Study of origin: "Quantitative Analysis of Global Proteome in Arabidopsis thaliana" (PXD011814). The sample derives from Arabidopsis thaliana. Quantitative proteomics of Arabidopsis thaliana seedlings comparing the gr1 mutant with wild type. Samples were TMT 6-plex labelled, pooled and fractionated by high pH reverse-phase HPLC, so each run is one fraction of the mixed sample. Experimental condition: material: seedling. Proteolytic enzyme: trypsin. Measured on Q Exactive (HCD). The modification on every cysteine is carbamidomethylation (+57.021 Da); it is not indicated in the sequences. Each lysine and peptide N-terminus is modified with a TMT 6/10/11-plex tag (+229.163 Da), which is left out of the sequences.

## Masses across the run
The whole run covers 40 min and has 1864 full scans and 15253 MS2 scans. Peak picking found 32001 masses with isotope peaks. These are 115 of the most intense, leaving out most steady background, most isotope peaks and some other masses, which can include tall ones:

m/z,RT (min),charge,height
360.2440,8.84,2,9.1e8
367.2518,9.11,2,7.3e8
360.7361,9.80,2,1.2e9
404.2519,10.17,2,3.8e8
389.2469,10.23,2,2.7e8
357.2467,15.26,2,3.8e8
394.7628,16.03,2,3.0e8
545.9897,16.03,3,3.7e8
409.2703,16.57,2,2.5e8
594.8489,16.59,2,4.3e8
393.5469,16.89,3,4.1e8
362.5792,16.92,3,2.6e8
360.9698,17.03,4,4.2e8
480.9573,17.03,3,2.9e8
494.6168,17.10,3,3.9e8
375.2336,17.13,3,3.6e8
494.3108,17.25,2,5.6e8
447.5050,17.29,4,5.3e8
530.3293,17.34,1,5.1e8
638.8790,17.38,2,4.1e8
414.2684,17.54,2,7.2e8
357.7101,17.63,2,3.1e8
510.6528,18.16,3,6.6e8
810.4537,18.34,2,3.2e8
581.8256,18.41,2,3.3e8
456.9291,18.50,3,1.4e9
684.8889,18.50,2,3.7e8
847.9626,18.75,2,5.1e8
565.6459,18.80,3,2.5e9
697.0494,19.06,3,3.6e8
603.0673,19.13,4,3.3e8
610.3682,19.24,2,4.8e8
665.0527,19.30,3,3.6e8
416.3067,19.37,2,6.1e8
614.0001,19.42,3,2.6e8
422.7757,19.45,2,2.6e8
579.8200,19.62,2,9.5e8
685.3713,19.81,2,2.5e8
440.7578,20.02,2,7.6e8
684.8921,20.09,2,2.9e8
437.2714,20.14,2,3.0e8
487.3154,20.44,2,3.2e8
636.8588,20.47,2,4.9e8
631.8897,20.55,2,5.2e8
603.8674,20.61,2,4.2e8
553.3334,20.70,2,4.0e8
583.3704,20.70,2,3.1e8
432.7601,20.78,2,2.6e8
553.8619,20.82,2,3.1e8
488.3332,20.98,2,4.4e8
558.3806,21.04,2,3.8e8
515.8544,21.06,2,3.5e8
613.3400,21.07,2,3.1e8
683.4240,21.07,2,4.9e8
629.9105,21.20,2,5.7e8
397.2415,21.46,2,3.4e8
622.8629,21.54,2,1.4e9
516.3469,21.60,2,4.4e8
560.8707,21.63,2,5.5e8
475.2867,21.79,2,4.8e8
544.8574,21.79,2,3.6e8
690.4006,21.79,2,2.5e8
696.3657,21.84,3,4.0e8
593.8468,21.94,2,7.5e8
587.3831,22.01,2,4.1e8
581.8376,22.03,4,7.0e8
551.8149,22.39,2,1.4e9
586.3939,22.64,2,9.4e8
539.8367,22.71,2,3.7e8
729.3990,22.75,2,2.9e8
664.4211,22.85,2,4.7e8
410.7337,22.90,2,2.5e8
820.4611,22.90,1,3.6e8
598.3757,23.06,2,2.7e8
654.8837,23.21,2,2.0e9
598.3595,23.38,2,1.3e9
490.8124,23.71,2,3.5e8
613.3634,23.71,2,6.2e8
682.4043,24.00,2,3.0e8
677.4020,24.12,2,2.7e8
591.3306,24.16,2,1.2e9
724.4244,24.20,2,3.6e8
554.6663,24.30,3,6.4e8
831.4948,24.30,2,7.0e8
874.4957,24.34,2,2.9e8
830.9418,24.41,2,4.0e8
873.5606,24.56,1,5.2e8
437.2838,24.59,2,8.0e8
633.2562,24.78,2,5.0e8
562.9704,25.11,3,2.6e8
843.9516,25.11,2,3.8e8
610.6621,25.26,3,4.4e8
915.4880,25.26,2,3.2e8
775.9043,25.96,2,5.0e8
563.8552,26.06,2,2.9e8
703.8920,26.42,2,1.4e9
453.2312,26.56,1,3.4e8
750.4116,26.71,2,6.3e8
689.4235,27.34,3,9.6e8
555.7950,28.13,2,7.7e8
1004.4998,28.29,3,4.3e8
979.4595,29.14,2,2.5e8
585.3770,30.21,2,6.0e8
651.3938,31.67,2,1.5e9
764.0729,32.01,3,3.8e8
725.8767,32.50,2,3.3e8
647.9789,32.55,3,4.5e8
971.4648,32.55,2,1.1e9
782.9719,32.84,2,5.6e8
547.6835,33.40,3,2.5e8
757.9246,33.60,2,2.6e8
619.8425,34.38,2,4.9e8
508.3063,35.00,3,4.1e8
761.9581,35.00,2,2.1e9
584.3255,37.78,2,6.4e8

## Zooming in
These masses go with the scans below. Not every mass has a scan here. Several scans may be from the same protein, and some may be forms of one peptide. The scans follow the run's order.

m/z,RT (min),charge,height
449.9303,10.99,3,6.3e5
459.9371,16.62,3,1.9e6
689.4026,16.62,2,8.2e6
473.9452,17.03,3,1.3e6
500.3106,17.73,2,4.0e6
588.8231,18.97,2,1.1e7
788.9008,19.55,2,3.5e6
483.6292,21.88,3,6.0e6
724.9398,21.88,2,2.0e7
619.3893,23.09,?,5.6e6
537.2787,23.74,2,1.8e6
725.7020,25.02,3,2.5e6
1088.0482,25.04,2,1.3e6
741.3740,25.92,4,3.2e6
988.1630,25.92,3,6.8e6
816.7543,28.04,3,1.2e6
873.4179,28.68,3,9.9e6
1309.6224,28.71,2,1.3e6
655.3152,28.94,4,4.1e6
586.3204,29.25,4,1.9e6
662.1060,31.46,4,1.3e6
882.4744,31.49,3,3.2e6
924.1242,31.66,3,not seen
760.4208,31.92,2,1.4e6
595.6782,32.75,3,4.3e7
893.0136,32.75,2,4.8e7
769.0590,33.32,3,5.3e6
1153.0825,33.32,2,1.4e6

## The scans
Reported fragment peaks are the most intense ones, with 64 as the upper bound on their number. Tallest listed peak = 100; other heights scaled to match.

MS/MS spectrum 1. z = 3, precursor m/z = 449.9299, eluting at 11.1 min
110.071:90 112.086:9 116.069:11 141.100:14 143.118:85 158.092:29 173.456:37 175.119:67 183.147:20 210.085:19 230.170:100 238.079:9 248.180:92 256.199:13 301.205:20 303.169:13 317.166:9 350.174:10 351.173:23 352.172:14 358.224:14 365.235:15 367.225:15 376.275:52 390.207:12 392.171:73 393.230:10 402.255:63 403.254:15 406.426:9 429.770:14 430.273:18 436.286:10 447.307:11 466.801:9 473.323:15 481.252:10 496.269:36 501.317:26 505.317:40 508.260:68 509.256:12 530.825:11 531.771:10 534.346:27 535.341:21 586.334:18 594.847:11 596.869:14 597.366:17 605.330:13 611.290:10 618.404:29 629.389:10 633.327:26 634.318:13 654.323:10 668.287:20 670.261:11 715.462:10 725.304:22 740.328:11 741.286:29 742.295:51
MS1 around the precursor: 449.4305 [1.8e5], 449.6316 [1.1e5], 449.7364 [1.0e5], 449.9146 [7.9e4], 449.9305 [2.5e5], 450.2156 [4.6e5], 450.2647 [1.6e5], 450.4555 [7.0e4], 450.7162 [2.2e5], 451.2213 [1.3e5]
Peak identities:
ion	m/z
y(1)	376.275
y(2)	505.317
y(3)	618.404
y(4)	715.462
y(4) 2+	358.224
b(1)	367.225
b(2)	496.269
b(3)	633.327
b(3) 2+	317.166
a(3)	605.330
imm H	110.071
cleaved tag	230.170
Proposed peptide: HEHPLEK
Conf.: 99%

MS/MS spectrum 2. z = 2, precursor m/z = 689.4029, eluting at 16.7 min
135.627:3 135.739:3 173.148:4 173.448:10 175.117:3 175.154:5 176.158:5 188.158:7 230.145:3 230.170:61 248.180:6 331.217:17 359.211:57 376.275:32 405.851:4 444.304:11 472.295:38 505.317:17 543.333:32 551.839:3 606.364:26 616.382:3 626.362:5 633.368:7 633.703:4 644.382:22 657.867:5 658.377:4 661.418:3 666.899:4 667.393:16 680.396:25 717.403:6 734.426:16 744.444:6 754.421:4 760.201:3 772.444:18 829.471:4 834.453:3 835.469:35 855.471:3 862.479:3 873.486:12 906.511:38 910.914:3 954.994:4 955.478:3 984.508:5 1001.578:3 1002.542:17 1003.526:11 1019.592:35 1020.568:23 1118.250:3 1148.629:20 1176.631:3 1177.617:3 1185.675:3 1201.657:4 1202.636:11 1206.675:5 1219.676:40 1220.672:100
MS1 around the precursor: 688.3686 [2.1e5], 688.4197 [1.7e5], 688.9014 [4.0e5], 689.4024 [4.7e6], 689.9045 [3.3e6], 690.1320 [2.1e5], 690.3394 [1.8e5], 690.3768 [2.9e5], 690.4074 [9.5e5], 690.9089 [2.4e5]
Peak identities:
ion	m/z
y(1)	376.275
y(2)	505.317
y(3)	606.364
y(4)	734.426
y(5)	835.469
y(6)	906.511
y(7)	1019.592
b(1)	359.211
b(2)	472.295
b(3)	543.333
b(4)	644.382
b(5)	772.444
b(6)	873.486
y(4)-NH3	717.403
y(7)-H2O	1001.578
b(5)-H2O	754.421
b(6)-H2O	855.471
b(7)-H2O	984.508
a(1)	331.217
a(2)	444.304
a(4)	616.382
a(5)	744.444
prec-H2O 2+	680.396
cleaved tag	230.170
Proposed peptide: ELATQTEK
Conf.: 99%

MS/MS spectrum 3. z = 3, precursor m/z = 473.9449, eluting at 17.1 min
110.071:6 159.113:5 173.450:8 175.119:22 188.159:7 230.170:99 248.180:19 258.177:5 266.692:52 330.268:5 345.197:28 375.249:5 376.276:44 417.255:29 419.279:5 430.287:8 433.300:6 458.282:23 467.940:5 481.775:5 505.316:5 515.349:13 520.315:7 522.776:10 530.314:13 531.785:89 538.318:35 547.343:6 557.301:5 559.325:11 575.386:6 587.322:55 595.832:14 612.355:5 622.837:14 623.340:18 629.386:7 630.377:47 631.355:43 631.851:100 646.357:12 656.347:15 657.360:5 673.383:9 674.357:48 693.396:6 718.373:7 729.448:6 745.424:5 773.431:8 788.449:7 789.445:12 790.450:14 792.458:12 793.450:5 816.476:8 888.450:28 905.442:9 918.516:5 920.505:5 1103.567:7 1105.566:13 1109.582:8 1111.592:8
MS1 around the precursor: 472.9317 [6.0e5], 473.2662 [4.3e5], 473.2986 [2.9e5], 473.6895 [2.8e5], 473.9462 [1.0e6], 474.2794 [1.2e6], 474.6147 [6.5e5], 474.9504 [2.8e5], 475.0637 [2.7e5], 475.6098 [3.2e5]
Peak identities:
ion	m/z
y(1)	376.276
y(2) 2+	266.692
y(5) 2+	417.255
y(6) 2+	481.775
y(7) 2+	538.318
b(1)	345.197
b(2)	458.282
b(3)	587.322
b(4)	674.357
b(5)	773.431
b(6)	888.450
b(7) 2+	522.776
y(2)-NH3	515.349
y(2)-NH3 2+	258.177
y(3)-H2O	629.386
y(3)-NH3	630.377
y(4)-NH3	729.448
y(5)-NH3	816.476
b(4)-H2O	656.347
a(2)	430.287
a(3)	559.325
a(4)	646.357
a(5)	745.424
prec-H2O 3+	467.940
cleaved tag	230.170
Proposed peptide: DLESVDRK
Conf.: 99%

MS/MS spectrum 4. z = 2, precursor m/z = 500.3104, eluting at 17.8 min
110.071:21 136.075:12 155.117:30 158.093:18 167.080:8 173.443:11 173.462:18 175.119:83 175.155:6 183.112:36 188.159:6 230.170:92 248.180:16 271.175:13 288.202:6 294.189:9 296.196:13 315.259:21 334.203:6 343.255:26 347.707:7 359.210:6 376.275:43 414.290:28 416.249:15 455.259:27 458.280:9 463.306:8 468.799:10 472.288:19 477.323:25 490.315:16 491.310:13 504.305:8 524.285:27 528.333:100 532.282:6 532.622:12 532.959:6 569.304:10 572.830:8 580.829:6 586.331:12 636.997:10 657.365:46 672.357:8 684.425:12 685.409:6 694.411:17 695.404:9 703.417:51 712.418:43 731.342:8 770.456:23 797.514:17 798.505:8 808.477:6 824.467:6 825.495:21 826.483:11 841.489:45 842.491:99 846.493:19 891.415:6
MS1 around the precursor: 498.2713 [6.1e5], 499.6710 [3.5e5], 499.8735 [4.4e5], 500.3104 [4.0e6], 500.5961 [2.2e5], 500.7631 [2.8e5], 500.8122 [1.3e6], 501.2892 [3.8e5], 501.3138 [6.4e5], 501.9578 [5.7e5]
Peak identities:
ion	m/z
y(1)	175.119
y(2)	288.202
y(4)	472.288
y(5)	586.331
y(6)	657.365
b(1)	343.255
b(2)	414.290
b(3)	528.333
b(5)	712.418
b(6)	825.495
y(1)-NH3	158.093
y(2)-NH3	271.175
y(4)-NH3	455.259
y(5)-NH3	569.304
b(5)-H2O	694.411
b(6)-NH3	808.477
a(1)	315.259
a(5)	684.425
prec-H2O 2+	491.310
cleaved tag	230.170
Proposed peptide: IANPSLR
Conf.: 95%

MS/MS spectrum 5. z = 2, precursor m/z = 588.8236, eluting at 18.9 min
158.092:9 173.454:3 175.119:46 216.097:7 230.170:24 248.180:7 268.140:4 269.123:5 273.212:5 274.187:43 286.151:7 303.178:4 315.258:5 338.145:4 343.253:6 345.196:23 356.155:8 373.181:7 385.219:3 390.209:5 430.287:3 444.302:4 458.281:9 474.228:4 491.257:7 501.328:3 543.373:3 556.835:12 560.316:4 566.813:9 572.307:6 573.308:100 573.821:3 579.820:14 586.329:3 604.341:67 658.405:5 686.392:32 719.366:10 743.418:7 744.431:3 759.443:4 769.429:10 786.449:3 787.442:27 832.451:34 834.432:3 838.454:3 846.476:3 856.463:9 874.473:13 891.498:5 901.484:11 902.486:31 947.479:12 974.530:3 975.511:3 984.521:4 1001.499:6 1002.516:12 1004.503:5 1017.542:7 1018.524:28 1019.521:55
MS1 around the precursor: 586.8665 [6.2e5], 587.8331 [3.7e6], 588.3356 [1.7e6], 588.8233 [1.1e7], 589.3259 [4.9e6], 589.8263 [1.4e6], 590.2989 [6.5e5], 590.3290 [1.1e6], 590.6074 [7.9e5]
Peak identities:
ion	m/z
y(1)	175.119
y(2)	303.178
y(3)	390.209
y(4)	491.257
y(5)	604.341
y(6)	719.366
y(7)	832.451
b(1)	345.196
b(2)	458.281
b(3)	573.308
b(4)	686.392
b(5)	787.442
b(6)	874.473
y(1)-NH3	158.092
y(2)-NH3	286.151
y(3)-NH3	373.181
y(4)-NH3	474.228
y(5)-H2O	586.329
b(5)-H2O	769.429
b(6)-H2O	856.463
b(7)-H2O	984.521
a(2)	430.287
a(5)	759.443
a(6)	846.476
prec-H2O 2+	579.820
int. SQ	216.097
cleaved tag	230.170
Proposed peptide: DLDITSQR
Conf.: 99%

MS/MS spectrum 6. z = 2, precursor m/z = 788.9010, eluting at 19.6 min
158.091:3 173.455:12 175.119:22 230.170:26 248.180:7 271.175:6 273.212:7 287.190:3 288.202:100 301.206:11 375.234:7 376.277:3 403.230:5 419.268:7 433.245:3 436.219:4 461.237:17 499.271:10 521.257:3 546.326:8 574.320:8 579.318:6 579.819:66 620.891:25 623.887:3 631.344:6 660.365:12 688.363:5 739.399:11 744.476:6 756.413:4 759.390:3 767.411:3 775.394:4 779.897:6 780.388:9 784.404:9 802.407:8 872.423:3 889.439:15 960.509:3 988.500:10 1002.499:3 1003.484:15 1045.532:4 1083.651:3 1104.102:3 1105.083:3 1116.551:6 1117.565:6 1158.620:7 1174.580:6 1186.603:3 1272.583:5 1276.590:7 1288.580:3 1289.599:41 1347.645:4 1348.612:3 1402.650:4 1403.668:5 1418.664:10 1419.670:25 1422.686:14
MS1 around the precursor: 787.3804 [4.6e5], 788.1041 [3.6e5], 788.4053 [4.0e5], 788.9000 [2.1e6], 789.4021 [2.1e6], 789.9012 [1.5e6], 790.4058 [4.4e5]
Peak identities:
ion	m/z
y(1)	175.119
y(2)	288.202
y(3)	403.230
y(7)	775.394
y(10)	1003.484
y(11)	1116.551
y(12)	1276.590
b(1)	301.206
b(2)	461.237
b(3)	574.320
b(4)	631.344
b(5)	688.363
b(6)	802.407
b(7)	889.439
b(8)	988.500
b(9)	1045.532
b(10)	1174.580
b(11)	1289.599
y(1)-NH3	158.091
y(2)-NH3	271.175
y(8)-H2O 2+	436.219
b(6)-H2O	784.404
b(11)-NH3	1272.583
a(1)	273.212
a(2)	433.245
a(3)	546.326
a(5)	660.365
a(8)	960.509
prec-H2O 2+	779.897
prec-NH3 2+	780.388
cleaved tag	230.170
Proposed peptide: ACIGGNSVGEDIR
Conf.: 99%

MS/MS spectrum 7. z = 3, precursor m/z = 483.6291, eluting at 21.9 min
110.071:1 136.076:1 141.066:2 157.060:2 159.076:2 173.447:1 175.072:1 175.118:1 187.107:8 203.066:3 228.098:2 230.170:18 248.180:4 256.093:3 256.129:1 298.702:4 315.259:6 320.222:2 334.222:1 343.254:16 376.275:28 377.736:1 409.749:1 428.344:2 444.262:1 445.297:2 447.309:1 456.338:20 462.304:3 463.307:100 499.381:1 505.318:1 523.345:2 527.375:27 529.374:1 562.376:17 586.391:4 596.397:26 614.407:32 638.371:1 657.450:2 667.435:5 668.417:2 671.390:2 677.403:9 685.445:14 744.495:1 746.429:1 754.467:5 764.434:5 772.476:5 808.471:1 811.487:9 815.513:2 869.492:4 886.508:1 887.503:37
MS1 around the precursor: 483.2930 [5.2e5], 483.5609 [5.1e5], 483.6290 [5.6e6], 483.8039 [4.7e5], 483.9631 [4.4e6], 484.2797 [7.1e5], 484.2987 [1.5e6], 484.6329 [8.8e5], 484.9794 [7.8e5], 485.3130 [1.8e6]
Peak identities:
ion	m/z
y(1)	376.275
y(2)	463.307
y(3)	562.376
y(4)	677.403
y(5)	764.434
b(1)	343.254
b(2)	456.338
b(3)	527.375
b(4)	614.407
b(5)	685.445
b(6)	772.476
b(7)	887.503
y(2)-H2O	445.297
y(5)-H2O	746.429
b(4)-H2O	596.397
b(5)-H2O	667.435
b(6)-H2O	754.467
b(7)-H2O	869.492
a(1)	315.259
a(2)	428.344
a(3)	499.381
a(5)	657.450
int. AS-H2O	141.066
int. AS	159.076
int. SD-CO	175.072
int. VS	187.107
int. SD	203.066
cleaved tag	230.170
Proposed peptide: IIASASDVSK
Conf.: 99%

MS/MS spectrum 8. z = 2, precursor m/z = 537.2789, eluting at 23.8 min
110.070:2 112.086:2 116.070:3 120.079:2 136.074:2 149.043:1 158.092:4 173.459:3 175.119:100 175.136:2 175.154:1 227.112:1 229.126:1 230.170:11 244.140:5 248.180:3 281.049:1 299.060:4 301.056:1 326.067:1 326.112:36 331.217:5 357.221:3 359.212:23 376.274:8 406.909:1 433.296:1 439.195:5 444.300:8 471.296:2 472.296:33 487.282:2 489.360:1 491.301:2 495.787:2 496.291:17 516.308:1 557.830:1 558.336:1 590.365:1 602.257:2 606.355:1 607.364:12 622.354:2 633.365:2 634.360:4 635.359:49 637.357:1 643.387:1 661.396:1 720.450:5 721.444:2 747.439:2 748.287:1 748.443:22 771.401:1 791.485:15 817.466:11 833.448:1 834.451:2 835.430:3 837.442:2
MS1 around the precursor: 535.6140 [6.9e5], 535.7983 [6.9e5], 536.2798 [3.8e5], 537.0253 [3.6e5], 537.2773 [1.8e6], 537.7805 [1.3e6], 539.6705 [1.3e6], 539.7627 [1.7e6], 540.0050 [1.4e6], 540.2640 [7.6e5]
Peak identities: none
Proposed peptide: not identified

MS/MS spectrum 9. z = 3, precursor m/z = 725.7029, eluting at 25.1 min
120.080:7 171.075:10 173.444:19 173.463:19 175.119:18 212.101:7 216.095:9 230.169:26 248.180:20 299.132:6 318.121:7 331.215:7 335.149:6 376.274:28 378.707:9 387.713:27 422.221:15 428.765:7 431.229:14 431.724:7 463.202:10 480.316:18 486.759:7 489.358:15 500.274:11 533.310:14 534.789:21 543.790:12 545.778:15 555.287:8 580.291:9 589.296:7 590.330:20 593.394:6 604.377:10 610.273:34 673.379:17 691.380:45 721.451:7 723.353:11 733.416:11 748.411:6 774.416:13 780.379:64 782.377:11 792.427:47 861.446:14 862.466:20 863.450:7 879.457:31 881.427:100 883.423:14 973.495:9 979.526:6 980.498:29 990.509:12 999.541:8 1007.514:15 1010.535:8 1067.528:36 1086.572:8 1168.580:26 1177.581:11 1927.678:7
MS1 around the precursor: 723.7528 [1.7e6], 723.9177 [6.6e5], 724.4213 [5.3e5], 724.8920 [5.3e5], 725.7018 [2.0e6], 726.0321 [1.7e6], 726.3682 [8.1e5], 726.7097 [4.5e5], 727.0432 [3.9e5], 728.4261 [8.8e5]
Peak identities:
ion	m/z
y(1)	175.119
y(2)	335.149
y(3)	463.202
y(4)	610.273
y(5)	723.353
y(6)	780.379
y(7)	881.427
y(8)	980.498
y(9)	1067.528
y(10)	1168.580
b(1)	331.215
b(3)	533.310
b(4)	590.330
b(5)	691.380
b(6)	792.427
b(7)	879.457
b(8)	1007.514
y(2)-NH3	318.121
b(5)-H2O	673.379
b(6)-H2O	774.416
b(7)-H2O	861.446
b(10)-H2O	1177.581
a(8)	979.526
int. SQ	216.095
imm F	120.080
cleaved tag	230.169
Proposed peptide: TTTGTTSQTSVTGLFQCR
Conf.: 99%

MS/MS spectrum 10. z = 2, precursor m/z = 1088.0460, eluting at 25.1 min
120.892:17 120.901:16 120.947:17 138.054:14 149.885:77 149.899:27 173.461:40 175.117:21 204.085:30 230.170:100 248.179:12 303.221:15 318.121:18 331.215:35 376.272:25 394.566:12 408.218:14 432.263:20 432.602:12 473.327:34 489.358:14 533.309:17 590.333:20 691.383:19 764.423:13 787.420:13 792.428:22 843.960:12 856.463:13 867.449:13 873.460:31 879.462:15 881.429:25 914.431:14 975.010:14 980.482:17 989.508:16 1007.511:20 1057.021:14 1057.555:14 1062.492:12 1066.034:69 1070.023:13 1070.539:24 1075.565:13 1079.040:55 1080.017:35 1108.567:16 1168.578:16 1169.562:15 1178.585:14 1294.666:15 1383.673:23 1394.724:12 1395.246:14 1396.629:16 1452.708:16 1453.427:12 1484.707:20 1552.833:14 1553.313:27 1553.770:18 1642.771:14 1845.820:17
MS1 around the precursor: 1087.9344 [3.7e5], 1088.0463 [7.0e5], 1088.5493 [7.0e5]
Same neutral mass as scan 9, in a different charge state and at about the same time. Shared peaks include that scan's b(5), b(6), b(7), b(8), y(1), y(7), y(8) and y(10).
Peak identities:
ion	m/z
y(1)	175.117
y(7)	881.429
y(8)	980.482
y(10)	1168.578
y(12)	1383.673
y(13)	1484.707
y(15)	1642.771
b(1)	331.215
b(2)	432.263
b(3)	533.309
b(4)	590.333
b(5)	691.383
b(6)	792.428
b(7)	879.462
b(8)	1007.511
b(9)	1108.567
b(11)	1294.666
y(2)-NH3	318.121
y(17)-NH3 2+	914.431
b(8)-H2O	989.508
b(10)-NH3	1178.585
a(1)	303.221
prec-H2O 2+	1079.040
cleaved tag	230.170
Proposed peptide: TTTGTTSQTSVTGLFQCR
Conf.: 99%

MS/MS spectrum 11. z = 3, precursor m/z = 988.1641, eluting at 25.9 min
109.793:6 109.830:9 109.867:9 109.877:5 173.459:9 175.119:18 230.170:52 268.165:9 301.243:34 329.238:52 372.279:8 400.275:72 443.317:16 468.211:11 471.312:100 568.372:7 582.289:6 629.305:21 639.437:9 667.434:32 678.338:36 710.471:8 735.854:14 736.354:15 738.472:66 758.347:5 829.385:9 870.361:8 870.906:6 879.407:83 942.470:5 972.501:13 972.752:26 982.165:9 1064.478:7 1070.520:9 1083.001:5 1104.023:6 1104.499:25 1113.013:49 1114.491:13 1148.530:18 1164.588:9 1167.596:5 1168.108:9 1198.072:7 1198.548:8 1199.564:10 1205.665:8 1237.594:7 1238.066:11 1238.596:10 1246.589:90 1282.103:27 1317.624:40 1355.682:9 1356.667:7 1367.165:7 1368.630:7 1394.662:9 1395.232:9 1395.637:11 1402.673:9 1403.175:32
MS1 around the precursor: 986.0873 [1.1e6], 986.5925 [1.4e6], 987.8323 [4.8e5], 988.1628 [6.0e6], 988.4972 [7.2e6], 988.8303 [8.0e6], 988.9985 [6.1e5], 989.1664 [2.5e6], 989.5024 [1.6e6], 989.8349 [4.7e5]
Peak identities:
ion	m/z
y(1)	175.119
y(5)	629.305
y(6)	758.347
y(7)	829.385
y(8)	942.470
y(9)	1070.520
y(10)	1199.564
y(11)	1355.682
y(11) 2+	678.338
y(12) 2+	735.854
y(15) 2+	879.407
y(19) 2+	1064.478
y(20) 2+	1113.013
y(21) 2+	1148.530
y(22) 2+	1198.072
y(23) 2+	1246.589
y(24) 2+	1282.103
y(25) 2+	1317.624
b(1)	329.238
b(2)	400.275
b(3)	471.312
b(4)	568.372
b(5)	667.434
b(6)	738.472
b(11)	1205.665
b(21) 2+	1167.596
y(15)-NH3 2+	870.906
y(20)-NH3 2+	1104.499
y(23)-H2O 2+	1237.594
y(23)-NH3 2+	1238.066
a(1)	301.243
a(2)	372.279
a(3)	443.317
a(5)	639.437
prec-H2O 3+	982.165
int. APV	268.165
int. PPSAD	468.211
cleaved tag	230.170
y(12) 2+ 13C	736.354
b(21) 2+ 13C	1168.108
Proposed peptide: VAAPVAPPSADSAEDREQLAESYGFR
Conf.: 99%

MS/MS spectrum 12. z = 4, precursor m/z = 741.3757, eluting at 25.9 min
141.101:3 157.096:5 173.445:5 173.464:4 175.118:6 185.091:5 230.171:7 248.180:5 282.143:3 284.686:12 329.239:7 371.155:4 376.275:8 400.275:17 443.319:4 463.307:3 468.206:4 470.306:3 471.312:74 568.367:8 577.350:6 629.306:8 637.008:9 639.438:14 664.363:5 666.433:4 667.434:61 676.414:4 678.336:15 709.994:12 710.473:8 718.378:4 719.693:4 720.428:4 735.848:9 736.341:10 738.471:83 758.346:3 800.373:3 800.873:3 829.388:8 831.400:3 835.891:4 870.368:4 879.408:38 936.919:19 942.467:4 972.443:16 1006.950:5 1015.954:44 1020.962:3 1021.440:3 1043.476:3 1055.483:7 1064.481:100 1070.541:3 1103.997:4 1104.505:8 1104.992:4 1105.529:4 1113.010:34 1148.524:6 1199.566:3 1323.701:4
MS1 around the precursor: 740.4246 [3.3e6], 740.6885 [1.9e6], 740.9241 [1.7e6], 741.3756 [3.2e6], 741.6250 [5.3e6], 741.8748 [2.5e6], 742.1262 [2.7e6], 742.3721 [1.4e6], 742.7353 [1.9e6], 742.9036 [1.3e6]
The same neutral mass as scan 11, in a different charge state and at about the same time. The peaks in common include that scan's y(8), y(10), y(11) 2+, y(12) 2+, y(15) 2+, y(19) 2+, y(20) 2+ and y(21) 2+.
Peak identities:
ion	m/z
y(1)	175.118
y(5)	629.306
y(6)	758.346
y(7)	829.388
y(8)	942.467
y(10)	1199.566
y(11) 2+	678.336
y(12) 2+	735.848
y(13) 2+	800.373
y(14) 2+	835.891
y(15) 2+	879.408
y(16) 2+	936.919
y(17) 2+	972.443
y(18) 2+	1015.954
y(19) 2+	1064.481
y(19) 3+	709.994
y(20) 2+	1113.010
y(21) 2+	1148.524
y(23) 3+	831.400
b(1)	329.239
b(2)	400.275
b(3)	471.312
b(4)	568.367
b(5)	667.434
b(6)	738.471
y(18)-H2O 2+	1006.950
y(19)-H2O 2+	1055.483
y(20)-H2O 2+	1103.997
y(20)-NH3 2+	1104.505
a(3)	443.319
a(5)	639.438
a(6)	710.473
int. PS-CO	157.096
int. PS	185.091
int. PPS	282.143
int. PSAD	371.155
int. PPSAD	468.206
cleaved tag	230.171
y(13) 2+ 13C	800.873
Proposed peptide: VAAPVAPPSADSAEDREQLAESYGFR
Conf.: 99%

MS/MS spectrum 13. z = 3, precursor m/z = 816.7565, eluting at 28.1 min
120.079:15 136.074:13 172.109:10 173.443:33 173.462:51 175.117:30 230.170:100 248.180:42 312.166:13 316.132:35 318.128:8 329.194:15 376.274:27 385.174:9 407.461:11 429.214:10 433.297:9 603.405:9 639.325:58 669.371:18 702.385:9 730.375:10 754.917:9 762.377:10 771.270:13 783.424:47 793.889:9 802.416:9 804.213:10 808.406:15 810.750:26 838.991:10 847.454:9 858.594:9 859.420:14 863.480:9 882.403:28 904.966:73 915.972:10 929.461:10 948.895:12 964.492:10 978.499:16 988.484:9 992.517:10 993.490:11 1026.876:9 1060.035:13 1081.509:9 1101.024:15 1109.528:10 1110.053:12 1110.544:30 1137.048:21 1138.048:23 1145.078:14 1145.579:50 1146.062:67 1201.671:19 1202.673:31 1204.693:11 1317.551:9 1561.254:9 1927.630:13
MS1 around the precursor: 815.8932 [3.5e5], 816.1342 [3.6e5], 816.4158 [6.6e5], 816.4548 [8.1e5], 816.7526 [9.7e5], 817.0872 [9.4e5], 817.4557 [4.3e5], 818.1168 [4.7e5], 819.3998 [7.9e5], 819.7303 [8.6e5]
Peak identities:
ion	m/z
y(1)	175.117
y(3)	329.194
y(5)	639.325
y(7)	882.403
y(14) 2+	988.484
b(4)	730.375
b(7) 2+	669.371
b(9) 2+	783.424
b(10) 2+	847.454
b(11) 2+	904.966
b(12) 2+	978.499
b(13) 2+	1060.035
y(3)-NH3	312.166
a(4)	702.385
prec-NH3 3+	810.750
imm F	120.079
imm Y	136.074
cleaved tag	230.170
Proposed peptide: LEEESYKLDQDFYPGR as its M+1 isotope
Conf.: 99%

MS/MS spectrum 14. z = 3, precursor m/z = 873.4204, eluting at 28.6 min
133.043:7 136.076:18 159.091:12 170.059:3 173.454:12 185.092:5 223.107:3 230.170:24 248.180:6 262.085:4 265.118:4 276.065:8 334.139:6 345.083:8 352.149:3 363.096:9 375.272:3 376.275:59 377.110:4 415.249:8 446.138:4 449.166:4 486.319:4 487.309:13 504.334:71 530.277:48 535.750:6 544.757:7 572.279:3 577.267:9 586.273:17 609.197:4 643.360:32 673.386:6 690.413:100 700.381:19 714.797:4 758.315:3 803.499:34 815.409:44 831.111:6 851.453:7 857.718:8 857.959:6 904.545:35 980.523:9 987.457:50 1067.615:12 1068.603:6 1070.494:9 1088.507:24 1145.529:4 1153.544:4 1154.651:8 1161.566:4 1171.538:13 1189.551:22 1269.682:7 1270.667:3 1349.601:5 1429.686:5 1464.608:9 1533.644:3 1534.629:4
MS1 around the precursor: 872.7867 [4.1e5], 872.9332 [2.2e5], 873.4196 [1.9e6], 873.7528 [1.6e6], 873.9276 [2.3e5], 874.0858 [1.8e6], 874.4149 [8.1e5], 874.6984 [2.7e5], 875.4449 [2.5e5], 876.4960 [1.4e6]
Peak identities:
ion	m/z
y(1)	376.275
y(2)	504.334
y(3)	690.413
y(4)	803.499
y(5)	904.545
y(6)	1067.615
y(9)	1429.686
b(3)	415.249
b(4)	530.277
b(5)	643.360
b(6)	700.381
b(7)	815.409
b(9)	987.457
b(10)	1088.507
b(11)	1189.551
b(13)	1464.608
y(2)-NH3	487.309
y(3)-NH3	673.386
b(10)-H2O	1070.494
b(11)-H2O	1171.538
b(14)-H2O	1533.644
int. TC	262.085
int. YT	265.118
int. CD	276.065
int. SYT-H2O	334.139
int. CDS-H2O	345.083
int. SYT	352.149
int. CDS	363.096
int. TCD	377.110
imm C(cam)	133.043
imm Y	136.076
imm W	159.091
cleaved tag	230.170
Proposed peptide: GGADLGN[+0.9840]GDTTCDSYTLWQK
Conf.: 99%

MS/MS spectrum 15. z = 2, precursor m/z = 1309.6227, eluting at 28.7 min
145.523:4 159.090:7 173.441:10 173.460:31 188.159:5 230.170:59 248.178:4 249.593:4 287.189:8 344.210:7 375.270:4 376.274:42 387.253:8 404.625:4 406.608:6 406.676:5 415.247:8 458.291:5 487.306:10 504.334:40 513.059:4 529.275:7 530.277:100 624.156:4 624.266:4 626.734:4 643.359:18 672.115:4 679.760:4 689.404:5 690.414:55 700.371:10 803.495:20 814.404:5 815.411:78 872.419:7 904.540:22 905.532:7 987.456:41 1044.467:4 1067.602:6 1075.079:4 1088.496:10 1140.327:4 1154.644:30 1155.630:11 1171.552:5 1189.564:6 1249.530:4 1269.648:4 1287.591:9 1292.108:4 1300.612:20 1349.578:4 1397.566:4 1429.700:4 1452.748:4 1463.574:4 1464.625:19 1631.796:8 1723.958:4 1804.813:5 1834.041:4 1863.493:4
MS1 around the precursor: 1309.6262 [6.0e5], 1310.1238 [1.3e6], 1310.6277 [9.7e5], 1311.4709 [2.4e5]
Same neutral mass as scan 14, at another charge and at about the same time. Recurring here: that scan's b(13), y(1), y(2), y(3), y(4), y(5), y(6) and y(9).
Peak identities:
ion	m/z
y(1)	376.274
y(2)	504.334
y(3)	690.414
y(4)	803.495
y(5)	904.540
y(6)	1067.602
y(7)	1154.644
y(8)	1269.648
y(9)	1429.700
y(11)	1631.796
b(1)	287.189
b(2)	344.210
b(3)	415.247
b(4)	530.277
b(5)	643.359
b(6)	700.371
b(7)	815.411
b(8)	872.419
b(9)	987.456
b(10)	1088.496
b(11)	1189.564
b(12)	1349.578
b(13)	1464.625
y(2)-NH3	487.306
b(11)-H2O	1171.552
a(3)	387.253
prec-H2O 2+	1300.612
int. TLWQ	529.275
imm W	159.090
cleaved tag	230.170
Proposed peptide: GGADLGN[+0.9840]GDTTCDSYTLWQK
Conf.: 99%

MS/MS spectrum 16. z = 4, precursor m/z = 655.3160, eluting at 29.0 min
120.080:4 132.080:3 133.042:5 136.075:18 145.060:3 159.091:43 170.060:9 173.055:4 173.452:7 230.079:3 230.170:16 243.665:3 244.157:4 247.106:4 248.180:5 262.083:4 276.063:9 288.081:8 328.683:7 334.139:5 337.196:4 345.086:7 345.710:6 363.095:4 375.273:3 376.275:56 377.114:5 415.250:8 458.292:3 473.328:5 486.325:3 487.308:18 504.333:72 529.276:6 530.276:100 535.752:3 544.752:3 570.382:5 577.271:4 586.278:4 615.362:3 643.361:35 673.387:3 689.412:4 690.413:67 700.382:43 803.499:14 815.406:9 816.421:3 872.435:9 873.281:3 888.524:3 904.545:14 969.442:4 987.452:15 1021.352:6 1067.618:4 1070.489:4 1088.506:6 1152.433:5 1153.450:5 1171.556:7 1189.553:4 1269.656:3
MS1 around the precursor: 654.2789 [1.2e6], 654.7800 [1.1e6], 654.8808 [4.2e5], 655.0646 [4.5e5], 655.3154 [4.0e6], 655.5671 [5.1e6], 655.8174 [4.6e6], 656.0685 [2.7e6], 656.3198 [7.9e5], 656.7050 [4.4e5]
Same neutral mass as scan 15, in a different charge state and at about the same time. Recurring here: that scan's b(10), b(11), y(1), y(2), y(3), y(4), y(5) and y(8).
Peak identities:
ion	m/z
y(1)	376.275
y(2)	504.333
y(3)	690.413
y(3) 2+	345.710
y(4)	803.499
y(5)	904.545
y(8)	1269.656
b(3)	415.250
b(4)	530.276
b(5)	643.361
b(6)	700.382
b(7)	815.406
b(8)	872.435
b(9)	987.452
b(10)	1088.506
b(11)	1189.553
y(2)-H2O	486.325
y(2)-NH3	487.308
y(2)-NH3 2+	244.157
y(3)-NH3	673.387
y(3)-NH3 2+	337.196
b(9)-H2O	969.442
b(10)-H2O	1070.489
a(5)	615.362
int. GN[+0.9840]-CO	145.060
int. GN[+0.9840]	173.055
int. GN[+0.9840]G	230.079
int. TC	262.083
int. CD	276.063
int. N[+0.9840]GD	288.081
int. CDS-H2O	345.086
int. CDS	363.095
int. TCD	377.114
int. TLWQ	529.276
imm C(cam)	133.042
imm Y	136.075
imm W	159.091
cleaved tag	230.170
Proposed peptide: GGADLGN[+0.9840]GDTTCDSYTLWQK
Conf.: 99%

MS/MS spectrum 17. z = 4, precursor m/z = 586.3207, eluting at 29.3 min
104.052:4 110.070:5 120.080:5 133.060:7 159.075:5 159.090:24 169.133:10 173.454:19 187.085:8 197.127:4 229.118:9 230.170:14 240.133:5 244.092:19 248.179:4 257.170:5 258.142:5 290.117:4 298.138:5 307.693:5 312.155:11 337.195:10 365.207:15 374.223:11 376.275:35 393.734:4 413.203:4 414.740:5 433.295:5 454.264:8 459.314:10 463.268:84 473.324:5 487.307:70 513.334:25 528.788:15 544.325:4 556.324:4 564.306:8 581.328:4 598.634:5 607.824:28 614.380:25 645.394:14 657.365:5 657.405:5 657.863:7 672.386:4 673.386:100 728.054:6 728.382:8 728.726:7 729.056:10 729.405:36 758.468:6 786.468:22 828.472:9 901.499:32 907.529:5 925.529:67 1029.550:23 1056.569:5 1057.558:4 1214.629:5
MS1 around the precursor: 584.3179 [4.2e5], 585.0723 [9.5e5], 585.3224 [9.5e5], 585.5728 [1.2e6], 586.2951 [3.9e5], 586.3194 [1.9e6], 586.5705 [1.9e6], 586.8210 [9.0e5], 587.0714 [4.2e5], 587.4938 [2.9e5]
Peak identities:
ion	m/z
y(1)	376.275
y(2)	513.334
y(2) 2+	257.170
y(3)	614.380
y(3) 2+	307.693
y(4)	729.405
y(4) 2+	365.207
y(5)	828.472
y(5) 2+	414.740
y(6)	925.529
y(6) 2+	463.268
y(7)	1056.569
y(7) 2+	528.788
y(8) 2+	564.306
y(9)	1214.629
y(9) 2+	607.824
b(2)	374.223
b(3)	487.307
b(4)	673.386
b(5)	786.468
b(6)	901.499
b(7)	1029.550
y(6)-H2O 2+	454.264
a(3)	459.314
a(4)	645.394
int. SA	159.075
int. PV-CO	169.133
int. PV	197.127
int. ID	229.118
int. VSA-H2O	240.133
int. DQ	244.092
int. VSA	258.142
int. SAM	290.117
int. PVD	312.155
int. PVDT	413.203
imm M	104.052
imm H	110.070
imm W	159.090
cleaved tag	230.170
Proposed peptide: GSIWIDQVSAMPVDTHK
Conf.: 99%

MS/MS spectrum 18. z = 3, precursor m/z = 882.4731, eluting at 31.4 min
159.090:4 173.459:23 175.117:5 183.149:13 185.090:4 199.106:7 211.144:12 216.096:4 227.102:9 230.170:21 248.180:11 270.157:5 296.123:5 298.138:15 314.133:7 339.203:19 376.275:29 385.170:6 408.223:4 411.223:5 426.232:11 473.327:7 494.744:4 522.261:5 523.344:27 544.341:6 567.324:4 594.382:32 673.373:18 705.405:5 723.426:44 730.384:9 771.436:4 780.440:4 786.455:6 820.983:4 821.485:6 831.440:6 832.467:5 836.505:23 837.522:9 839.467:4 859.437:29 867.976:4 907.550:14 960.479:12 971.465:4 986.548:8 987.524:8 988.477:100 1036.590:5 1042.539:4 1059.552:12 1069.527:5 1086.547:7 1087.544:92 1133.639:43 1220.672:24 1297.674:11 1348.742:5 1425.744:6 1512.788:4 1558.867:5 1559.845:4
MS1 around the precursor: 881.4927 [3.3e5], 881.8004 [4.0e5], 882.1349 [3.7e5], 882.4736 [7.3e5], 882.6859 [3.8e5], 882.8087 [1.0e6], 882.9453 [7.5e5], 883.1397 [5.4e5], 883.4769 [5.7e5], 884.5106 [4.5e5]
Peak identities:
ion	m/z
y(1)	376.275
y(2)	523.344
y(3)	594.382
y(4)	723.426
y(5)	836.505
y(6)	907.550
y(7)	1036.590
y(8)	1133.639
y(8) 2+	567.324
y(9)	1220.672
y(10)	1348.742
y(12)	1558.867
b(4)	673.373
b(5)	730.384
b(6)	859.437
b(7)	988.477
b(8)	1087.544
b(10)	1297.674
b(11)	1425.744
b(12)	1512.788
y(4)-H2O	705.405
y(12)-NH3 2+	771.436
y(17)-H2O 2+	1042.539
b(7)-NH3	971.465
b(8)-H2O	1069.527
a(6)	831.440
a(7)	960.479
a(8)	1059.552
int. PL-CO	183.149
int. PE-CO	199.106
int. PL	211.144
int. PE	227.102
int. SPE-H2O	296.123
int. PEA	298.138
int. SPE	314.133
int. PLQ	339.203
int. SPEA	385.170
int. PEAI	411.223
int. PLQS	426.232
cleaved tag	230.170
Proposed peptide: SLNEGEEVPLQSPEAIEAFK
Conf.: 99%

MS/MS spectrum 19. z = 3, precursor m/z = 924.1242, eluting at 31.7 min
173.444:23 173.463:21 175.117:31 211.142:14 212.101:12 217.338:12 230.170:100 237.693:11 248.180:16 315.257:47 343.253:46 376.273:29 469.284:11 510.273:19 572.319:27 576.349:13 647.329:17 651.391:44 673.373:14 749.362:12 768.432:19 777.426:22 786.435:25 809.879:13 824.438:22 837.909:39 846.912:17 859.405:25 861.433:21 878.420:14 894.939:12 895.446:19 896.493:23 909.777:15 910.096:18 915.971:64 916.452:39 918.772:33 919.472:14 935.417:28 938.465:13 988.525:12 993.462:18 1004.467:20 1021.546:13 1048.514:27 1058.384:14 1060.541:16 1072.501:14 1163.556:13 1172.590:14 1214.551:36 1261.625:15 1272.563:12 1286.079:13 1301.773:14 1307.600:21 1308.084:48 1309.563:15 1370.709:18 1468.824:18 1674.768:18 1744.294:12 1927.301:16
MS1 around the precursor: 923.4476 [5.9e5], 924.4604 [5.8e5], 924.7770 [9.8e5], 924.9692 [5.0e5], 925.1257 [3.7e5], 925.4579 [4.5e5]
Peak identities: none
Proposed peptide: no peptide assigned

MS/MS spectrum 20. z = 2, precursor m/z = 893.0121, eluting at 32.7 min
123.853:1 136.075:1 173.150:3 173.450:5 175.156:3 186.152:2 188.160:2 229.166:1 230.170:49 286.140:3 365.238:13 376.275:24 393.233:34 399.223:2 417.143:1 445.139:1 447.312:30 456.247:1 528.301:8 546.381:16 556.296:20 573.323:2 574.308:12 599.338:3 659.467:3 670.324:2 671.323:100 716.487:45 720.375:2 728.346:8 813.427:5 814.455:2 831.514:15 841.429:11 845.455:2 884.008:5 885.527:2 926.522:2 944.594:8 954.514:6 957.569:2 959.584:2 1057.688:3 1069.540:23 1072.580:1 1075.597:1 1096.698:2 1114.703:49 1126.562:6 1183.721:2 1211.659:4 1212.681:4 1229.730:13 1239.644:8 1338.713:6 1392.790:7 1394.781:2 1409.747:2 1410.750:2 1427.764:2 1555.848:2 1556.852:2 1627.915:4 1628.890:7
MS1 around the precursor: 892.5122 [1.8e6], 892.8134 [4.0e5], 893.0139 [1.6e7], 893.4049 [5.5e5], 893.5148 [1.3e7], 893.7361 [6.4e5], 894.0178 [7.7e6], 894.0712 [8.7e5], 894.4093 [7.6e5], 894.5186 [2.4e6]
Peak identities:
ion	m/z
y(1)	376.275
y(2)	447.312
y(3)	546.381
y(4)	659.467
y(5)	716.487
y(6)	831.514
y(7)	944.594
y(8)	1057.688
y(9)	1114.703
y(10)	1229.730
y(11)	1392.790
b(1)	393.233
b(2)	556.296
b(3)	671.323
b(4)	728.346
b(5)	841.429
b(6)	954.514
b(7)	1069.540
b(8)	1126.562
b(9)	1239.644
b(10)	1338.713
b(11)	1409.747
y(9)-H2O	1096.698
a(1)	365.238
a(2)	528.301
a(6)	926.522
prec-H2O 2+	884.008
int. N[+0.9840]GL	286.140
int. N[+0.9840]GLI	399.223
imm Y	136.075
cleaved tag	230.170
b(11) 13C	1410.750
Proposed peptide: YYN[+0.9840]GLIDGLVAK
Conf.: 99%

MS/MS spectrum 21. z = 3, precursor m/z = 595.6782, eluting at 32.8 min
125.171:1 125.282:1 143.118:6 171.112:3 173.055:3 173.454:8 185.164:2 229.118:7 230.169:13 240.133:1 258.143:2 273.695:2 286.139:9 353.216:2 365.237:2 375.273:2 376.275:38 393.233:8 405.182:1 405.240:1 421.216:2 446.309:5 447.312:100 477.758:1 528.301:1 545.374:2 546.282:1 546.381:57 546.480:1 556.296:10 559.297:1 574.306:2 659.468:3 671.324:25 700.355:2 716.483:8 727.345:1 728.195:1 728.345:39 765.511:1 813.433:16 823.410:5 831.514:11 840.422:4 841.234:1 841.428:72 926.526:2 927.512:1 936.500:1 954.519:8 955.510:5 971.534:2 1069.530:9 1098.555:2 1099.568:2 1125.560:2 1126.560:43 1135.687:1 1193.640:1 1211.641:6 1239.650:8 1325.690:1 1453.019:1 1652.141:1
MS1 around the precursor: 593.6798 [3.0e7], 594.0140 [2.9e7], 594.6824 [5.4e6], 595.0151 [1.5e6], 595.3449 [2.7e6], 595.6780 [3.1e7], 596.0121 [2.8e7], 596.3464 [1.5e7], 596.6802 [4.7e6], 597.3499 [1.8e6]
The same neutral mass as scan 20, at another charge and at about the same time. The peaks in common include that scan's b(8), b(9), y(1), y(2), y(3), y(4), y(5) and y(6).
Peak identities:
ion	m/z
y(1)	376.275
y(2)	447.312
y(3)	546.381
y(3) 2+	273.695
y(4)	659.468
y(5)	716.483
y(6)	831.514
b(1)	393.233
b(2)	556.296
b(3)	671.324
b(4)	728.345
b(5)	841.428
b(6)	954.519
b(7)	1069.530
b(8)	1126.560
b(9)	1239.650
b(5)-H2O	823.410
b(6)-H2O	936.500
a(1)	365.237
a(2)	528.301
a(5)	813.433
int. GL-CO	143.118
int. GL	171.112
int. N[+0.9840]G	173.055
int. ID	229.118
int. N[+0.9840]GL	286.139
cleaved tag	230.169
Proposed peptide: YYN[+0.9840]GLIDGLVAK
Conf.: 99%

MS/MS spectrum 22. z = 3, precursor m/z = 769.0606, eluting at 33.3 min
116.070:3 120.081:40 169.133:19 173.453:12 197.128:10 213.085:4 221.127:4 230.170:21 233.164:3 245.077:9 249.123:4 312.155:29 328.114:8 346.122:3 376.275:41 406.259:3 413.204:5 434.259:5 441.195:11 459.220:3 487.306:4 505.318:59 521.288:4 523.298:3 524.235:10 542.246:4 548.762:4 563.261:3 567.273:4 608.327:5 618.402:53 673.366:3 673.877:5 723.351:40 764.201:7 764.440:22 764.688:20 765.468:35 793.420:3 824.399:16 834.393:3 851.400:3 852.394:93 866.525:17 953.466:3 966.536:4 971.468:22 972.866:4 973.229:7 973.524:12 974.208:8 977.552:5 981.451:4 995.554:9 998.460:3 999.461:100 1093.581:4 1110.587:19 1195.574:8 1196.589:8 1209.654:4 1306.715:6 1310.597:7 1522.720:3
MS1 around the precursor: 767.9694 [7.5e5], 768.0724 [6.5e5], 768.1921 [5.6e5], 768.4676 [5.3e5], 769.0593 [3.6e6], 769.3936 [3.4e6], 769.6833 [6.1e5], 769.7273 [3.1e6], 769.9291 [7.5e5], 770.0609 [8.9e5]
Peak identities:
ion	m/z
y(1)	376.275
y(2)	505.318
y(3)	618.402
y(4)	765.468
y(5)	866.525
y(6)	995.554
y(7)	1110.587
y(8)	1209.654
y(9)	1306.715
b(2)	434.259
b(3)	521.288
b(4)	608.327
b(5)	723.351
b(6)	852.394
b(7)	999.461
b(9)	1195.574
b(10)	1310.597
y(2)-H2O	487.306
y(6)-H2O	977.552
b(6)-H2O	834.393
b(7)-H2O	981.451
a(2)	406.259
a(6)	824.399
a(7)	971.468
int. PV-CO	169.133
int. PV	197.128
int. TF-CO	221.127
int. DE	245.077
int. TF	249.123
int. PVD	312.155
int. DET-H2O	328.114
int. DET	346.122
int. PVDE	441.195
int. FPVD	459.220
int. PVDET	542.246
imm F	120.081
cleaved tag	230.170
Proposed peptide: GFSSDEFPVDETFLEK
Conf.: 99%

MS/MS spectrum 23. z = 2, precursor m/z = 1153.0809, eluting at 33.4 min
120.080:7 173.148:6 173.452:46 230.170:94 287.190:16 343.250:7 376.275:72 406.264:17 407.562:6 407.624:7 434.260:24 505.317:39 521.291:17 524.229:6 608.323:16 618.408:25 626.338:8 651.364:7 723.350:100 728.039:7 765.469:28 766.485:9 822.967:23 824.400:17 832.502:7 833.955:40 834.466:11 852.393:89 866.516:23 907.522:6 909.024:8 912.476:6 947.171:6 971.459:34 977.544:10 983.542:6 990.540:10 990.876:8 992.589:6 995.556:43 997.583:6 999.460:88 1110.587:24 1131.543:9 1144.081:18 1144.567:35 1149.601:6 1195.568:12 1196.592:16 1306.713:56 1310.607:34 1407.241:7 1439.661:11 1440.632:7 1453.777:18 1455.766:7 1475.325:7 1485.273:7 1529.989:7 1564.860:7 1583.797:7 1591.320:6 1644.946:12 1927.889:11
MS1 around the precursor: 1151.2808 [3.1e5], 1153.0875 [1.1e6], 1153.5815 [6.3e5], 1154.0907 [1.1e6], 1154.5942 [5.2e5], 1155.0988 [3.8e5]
Same neutral mass as scan 22, in a different charge state and at about the same time. Shared peaks include that scan's b(10), y(1), y(2), y(4), y(5), y(6), y(7) and y(9).
Peak identities:
ion	m/z
y(1)	376.275
y(2)	505.317
y(4)	765.469
y(5)	866.516
y(6)	995.556
y(7)	1110.587
y(9)	1306.713
y(10)	1453.777
b(1)	287.190
b(2)	434.260
b(3)	521.291
b(4)	608.323
b(5)	723.350
b(6)	852.393
b(7)	999.460
b(10)	1310.607
b(11)	1439.661
y(6)-H2O	977.544
a(2)	406.264
a(6)	824.400
a(7)	971.459
prec-H2O 2+	1144.081
prec-NH3 2+	1144.567
imm F	120.080
cleaved tag	230.170
Proposed peptide: GFSSDEFPVDETFLEK
Conf.: 99%

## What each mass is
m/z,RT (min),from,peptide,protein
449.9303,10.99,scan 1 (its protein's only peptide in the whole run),HEHPLEK,ATG8D (rests on one peptide)
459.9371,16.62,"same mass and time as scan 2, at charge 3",ELATQTEK,EIF4A3
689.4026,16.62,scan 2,ELATQTEK,EIF4A3
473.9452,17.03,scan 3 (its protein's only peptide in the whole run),DLESVDRK,PAP2 (rests on one peptide)
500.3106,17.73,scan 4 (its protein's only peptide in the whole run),IANPSLR,BT1 (rests on one peptide)
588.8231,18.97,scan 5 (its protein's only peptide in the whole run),DLDITSQR,VTC4 (rests on one peptide)
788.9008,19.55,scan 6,ACIGGNSVGEDIR,EIF4A3
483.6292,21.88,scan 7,IIASASDVSK,ASD1
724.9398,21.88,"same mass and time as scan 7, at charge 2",IIASASDVSK,ASD1
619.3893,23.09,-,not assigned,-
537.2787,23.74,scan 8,not assigned,-
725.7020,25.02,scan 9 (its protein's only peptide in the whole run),TTTGTTSQTSVTGLFQCR,PDLP3 (rests on one peptide)
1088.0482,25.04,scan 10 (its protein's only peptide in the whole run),TTTGTTSQTSVTGLFQCR,PDLP3 (rests on one peptide)
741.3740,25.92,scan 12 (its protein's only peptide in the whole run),VAAPVAPPSADSAEDREQLAESYGFR,FAD6 (rests on one peptide)
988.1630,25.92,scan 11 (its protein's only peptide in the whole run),VAAPVAPPSADSAEDREQLAESYGFR,FAD6 (rests on one peptide)
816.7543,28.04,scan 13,LEEESYKLDQDFYPGR as its M+1 isotope,PTAC10
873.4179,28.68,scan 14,GGADLGN[+0.9840]GDTTCDSYTLWQK,TGG1
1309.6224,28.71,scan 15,GGADLGN[+0.9840]GDTTCDSYTLWQK,TGG1
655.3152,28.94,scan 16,GGADLGN[+0.9840]GDTTCDSYTLWQK,TGG1
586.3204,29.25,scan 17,GSIWIDQVSAMPVDTHK,ASD1
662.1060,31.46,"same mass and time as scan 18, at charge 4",SLNEGEEVPLQSPEAIEAFK,PTAC10
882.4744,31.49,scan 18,SLNEGEEVPLQSPEAIEAFK,PTAC10
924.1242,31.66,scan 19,not assigned,-
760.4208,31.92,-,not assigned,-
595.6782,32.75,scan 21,YYN[+0.9840]GLIDGLVAK,TGG1
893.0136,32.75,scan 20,YYN[+0.9840]GLIDGLVAK,TGG1
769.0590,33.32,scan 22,GFSSDEFPVDETFLEK,PTAC10
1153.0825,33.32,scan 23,GFSSDEFPVDETFLEK,PTAC10

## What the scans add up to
- Scans 2 and 6: 2 peptides of Eukaryotic initiation factor 4A-III homolog (EIF4A3, Q94A52). These scans cover residues 114-121 and 136-148 of its 408 residues.
- Scans 7 and 17: 2 peptides of Alpha-L-arabinofuranosidase 1 (ASD1, Q9SG80). These scans cover residues 191-200 and 227-243 of its 678 residues.
- Scans 13, 18, 22 and 23: 3 peptides of Protein PLASTID TRANSCRIPTIONALLY ACTIVE 10 (PTAC10, F4JF21). These scans cover residues 41-56, 95-114 and 237-252 of its 668 residues.
- Scans 14, 15, 16, 20 and 21: 2 peptides of Myrosinase 1 (TGG1, P37702). These scans cover residues 80-99 and 138-149 of its 541 residues.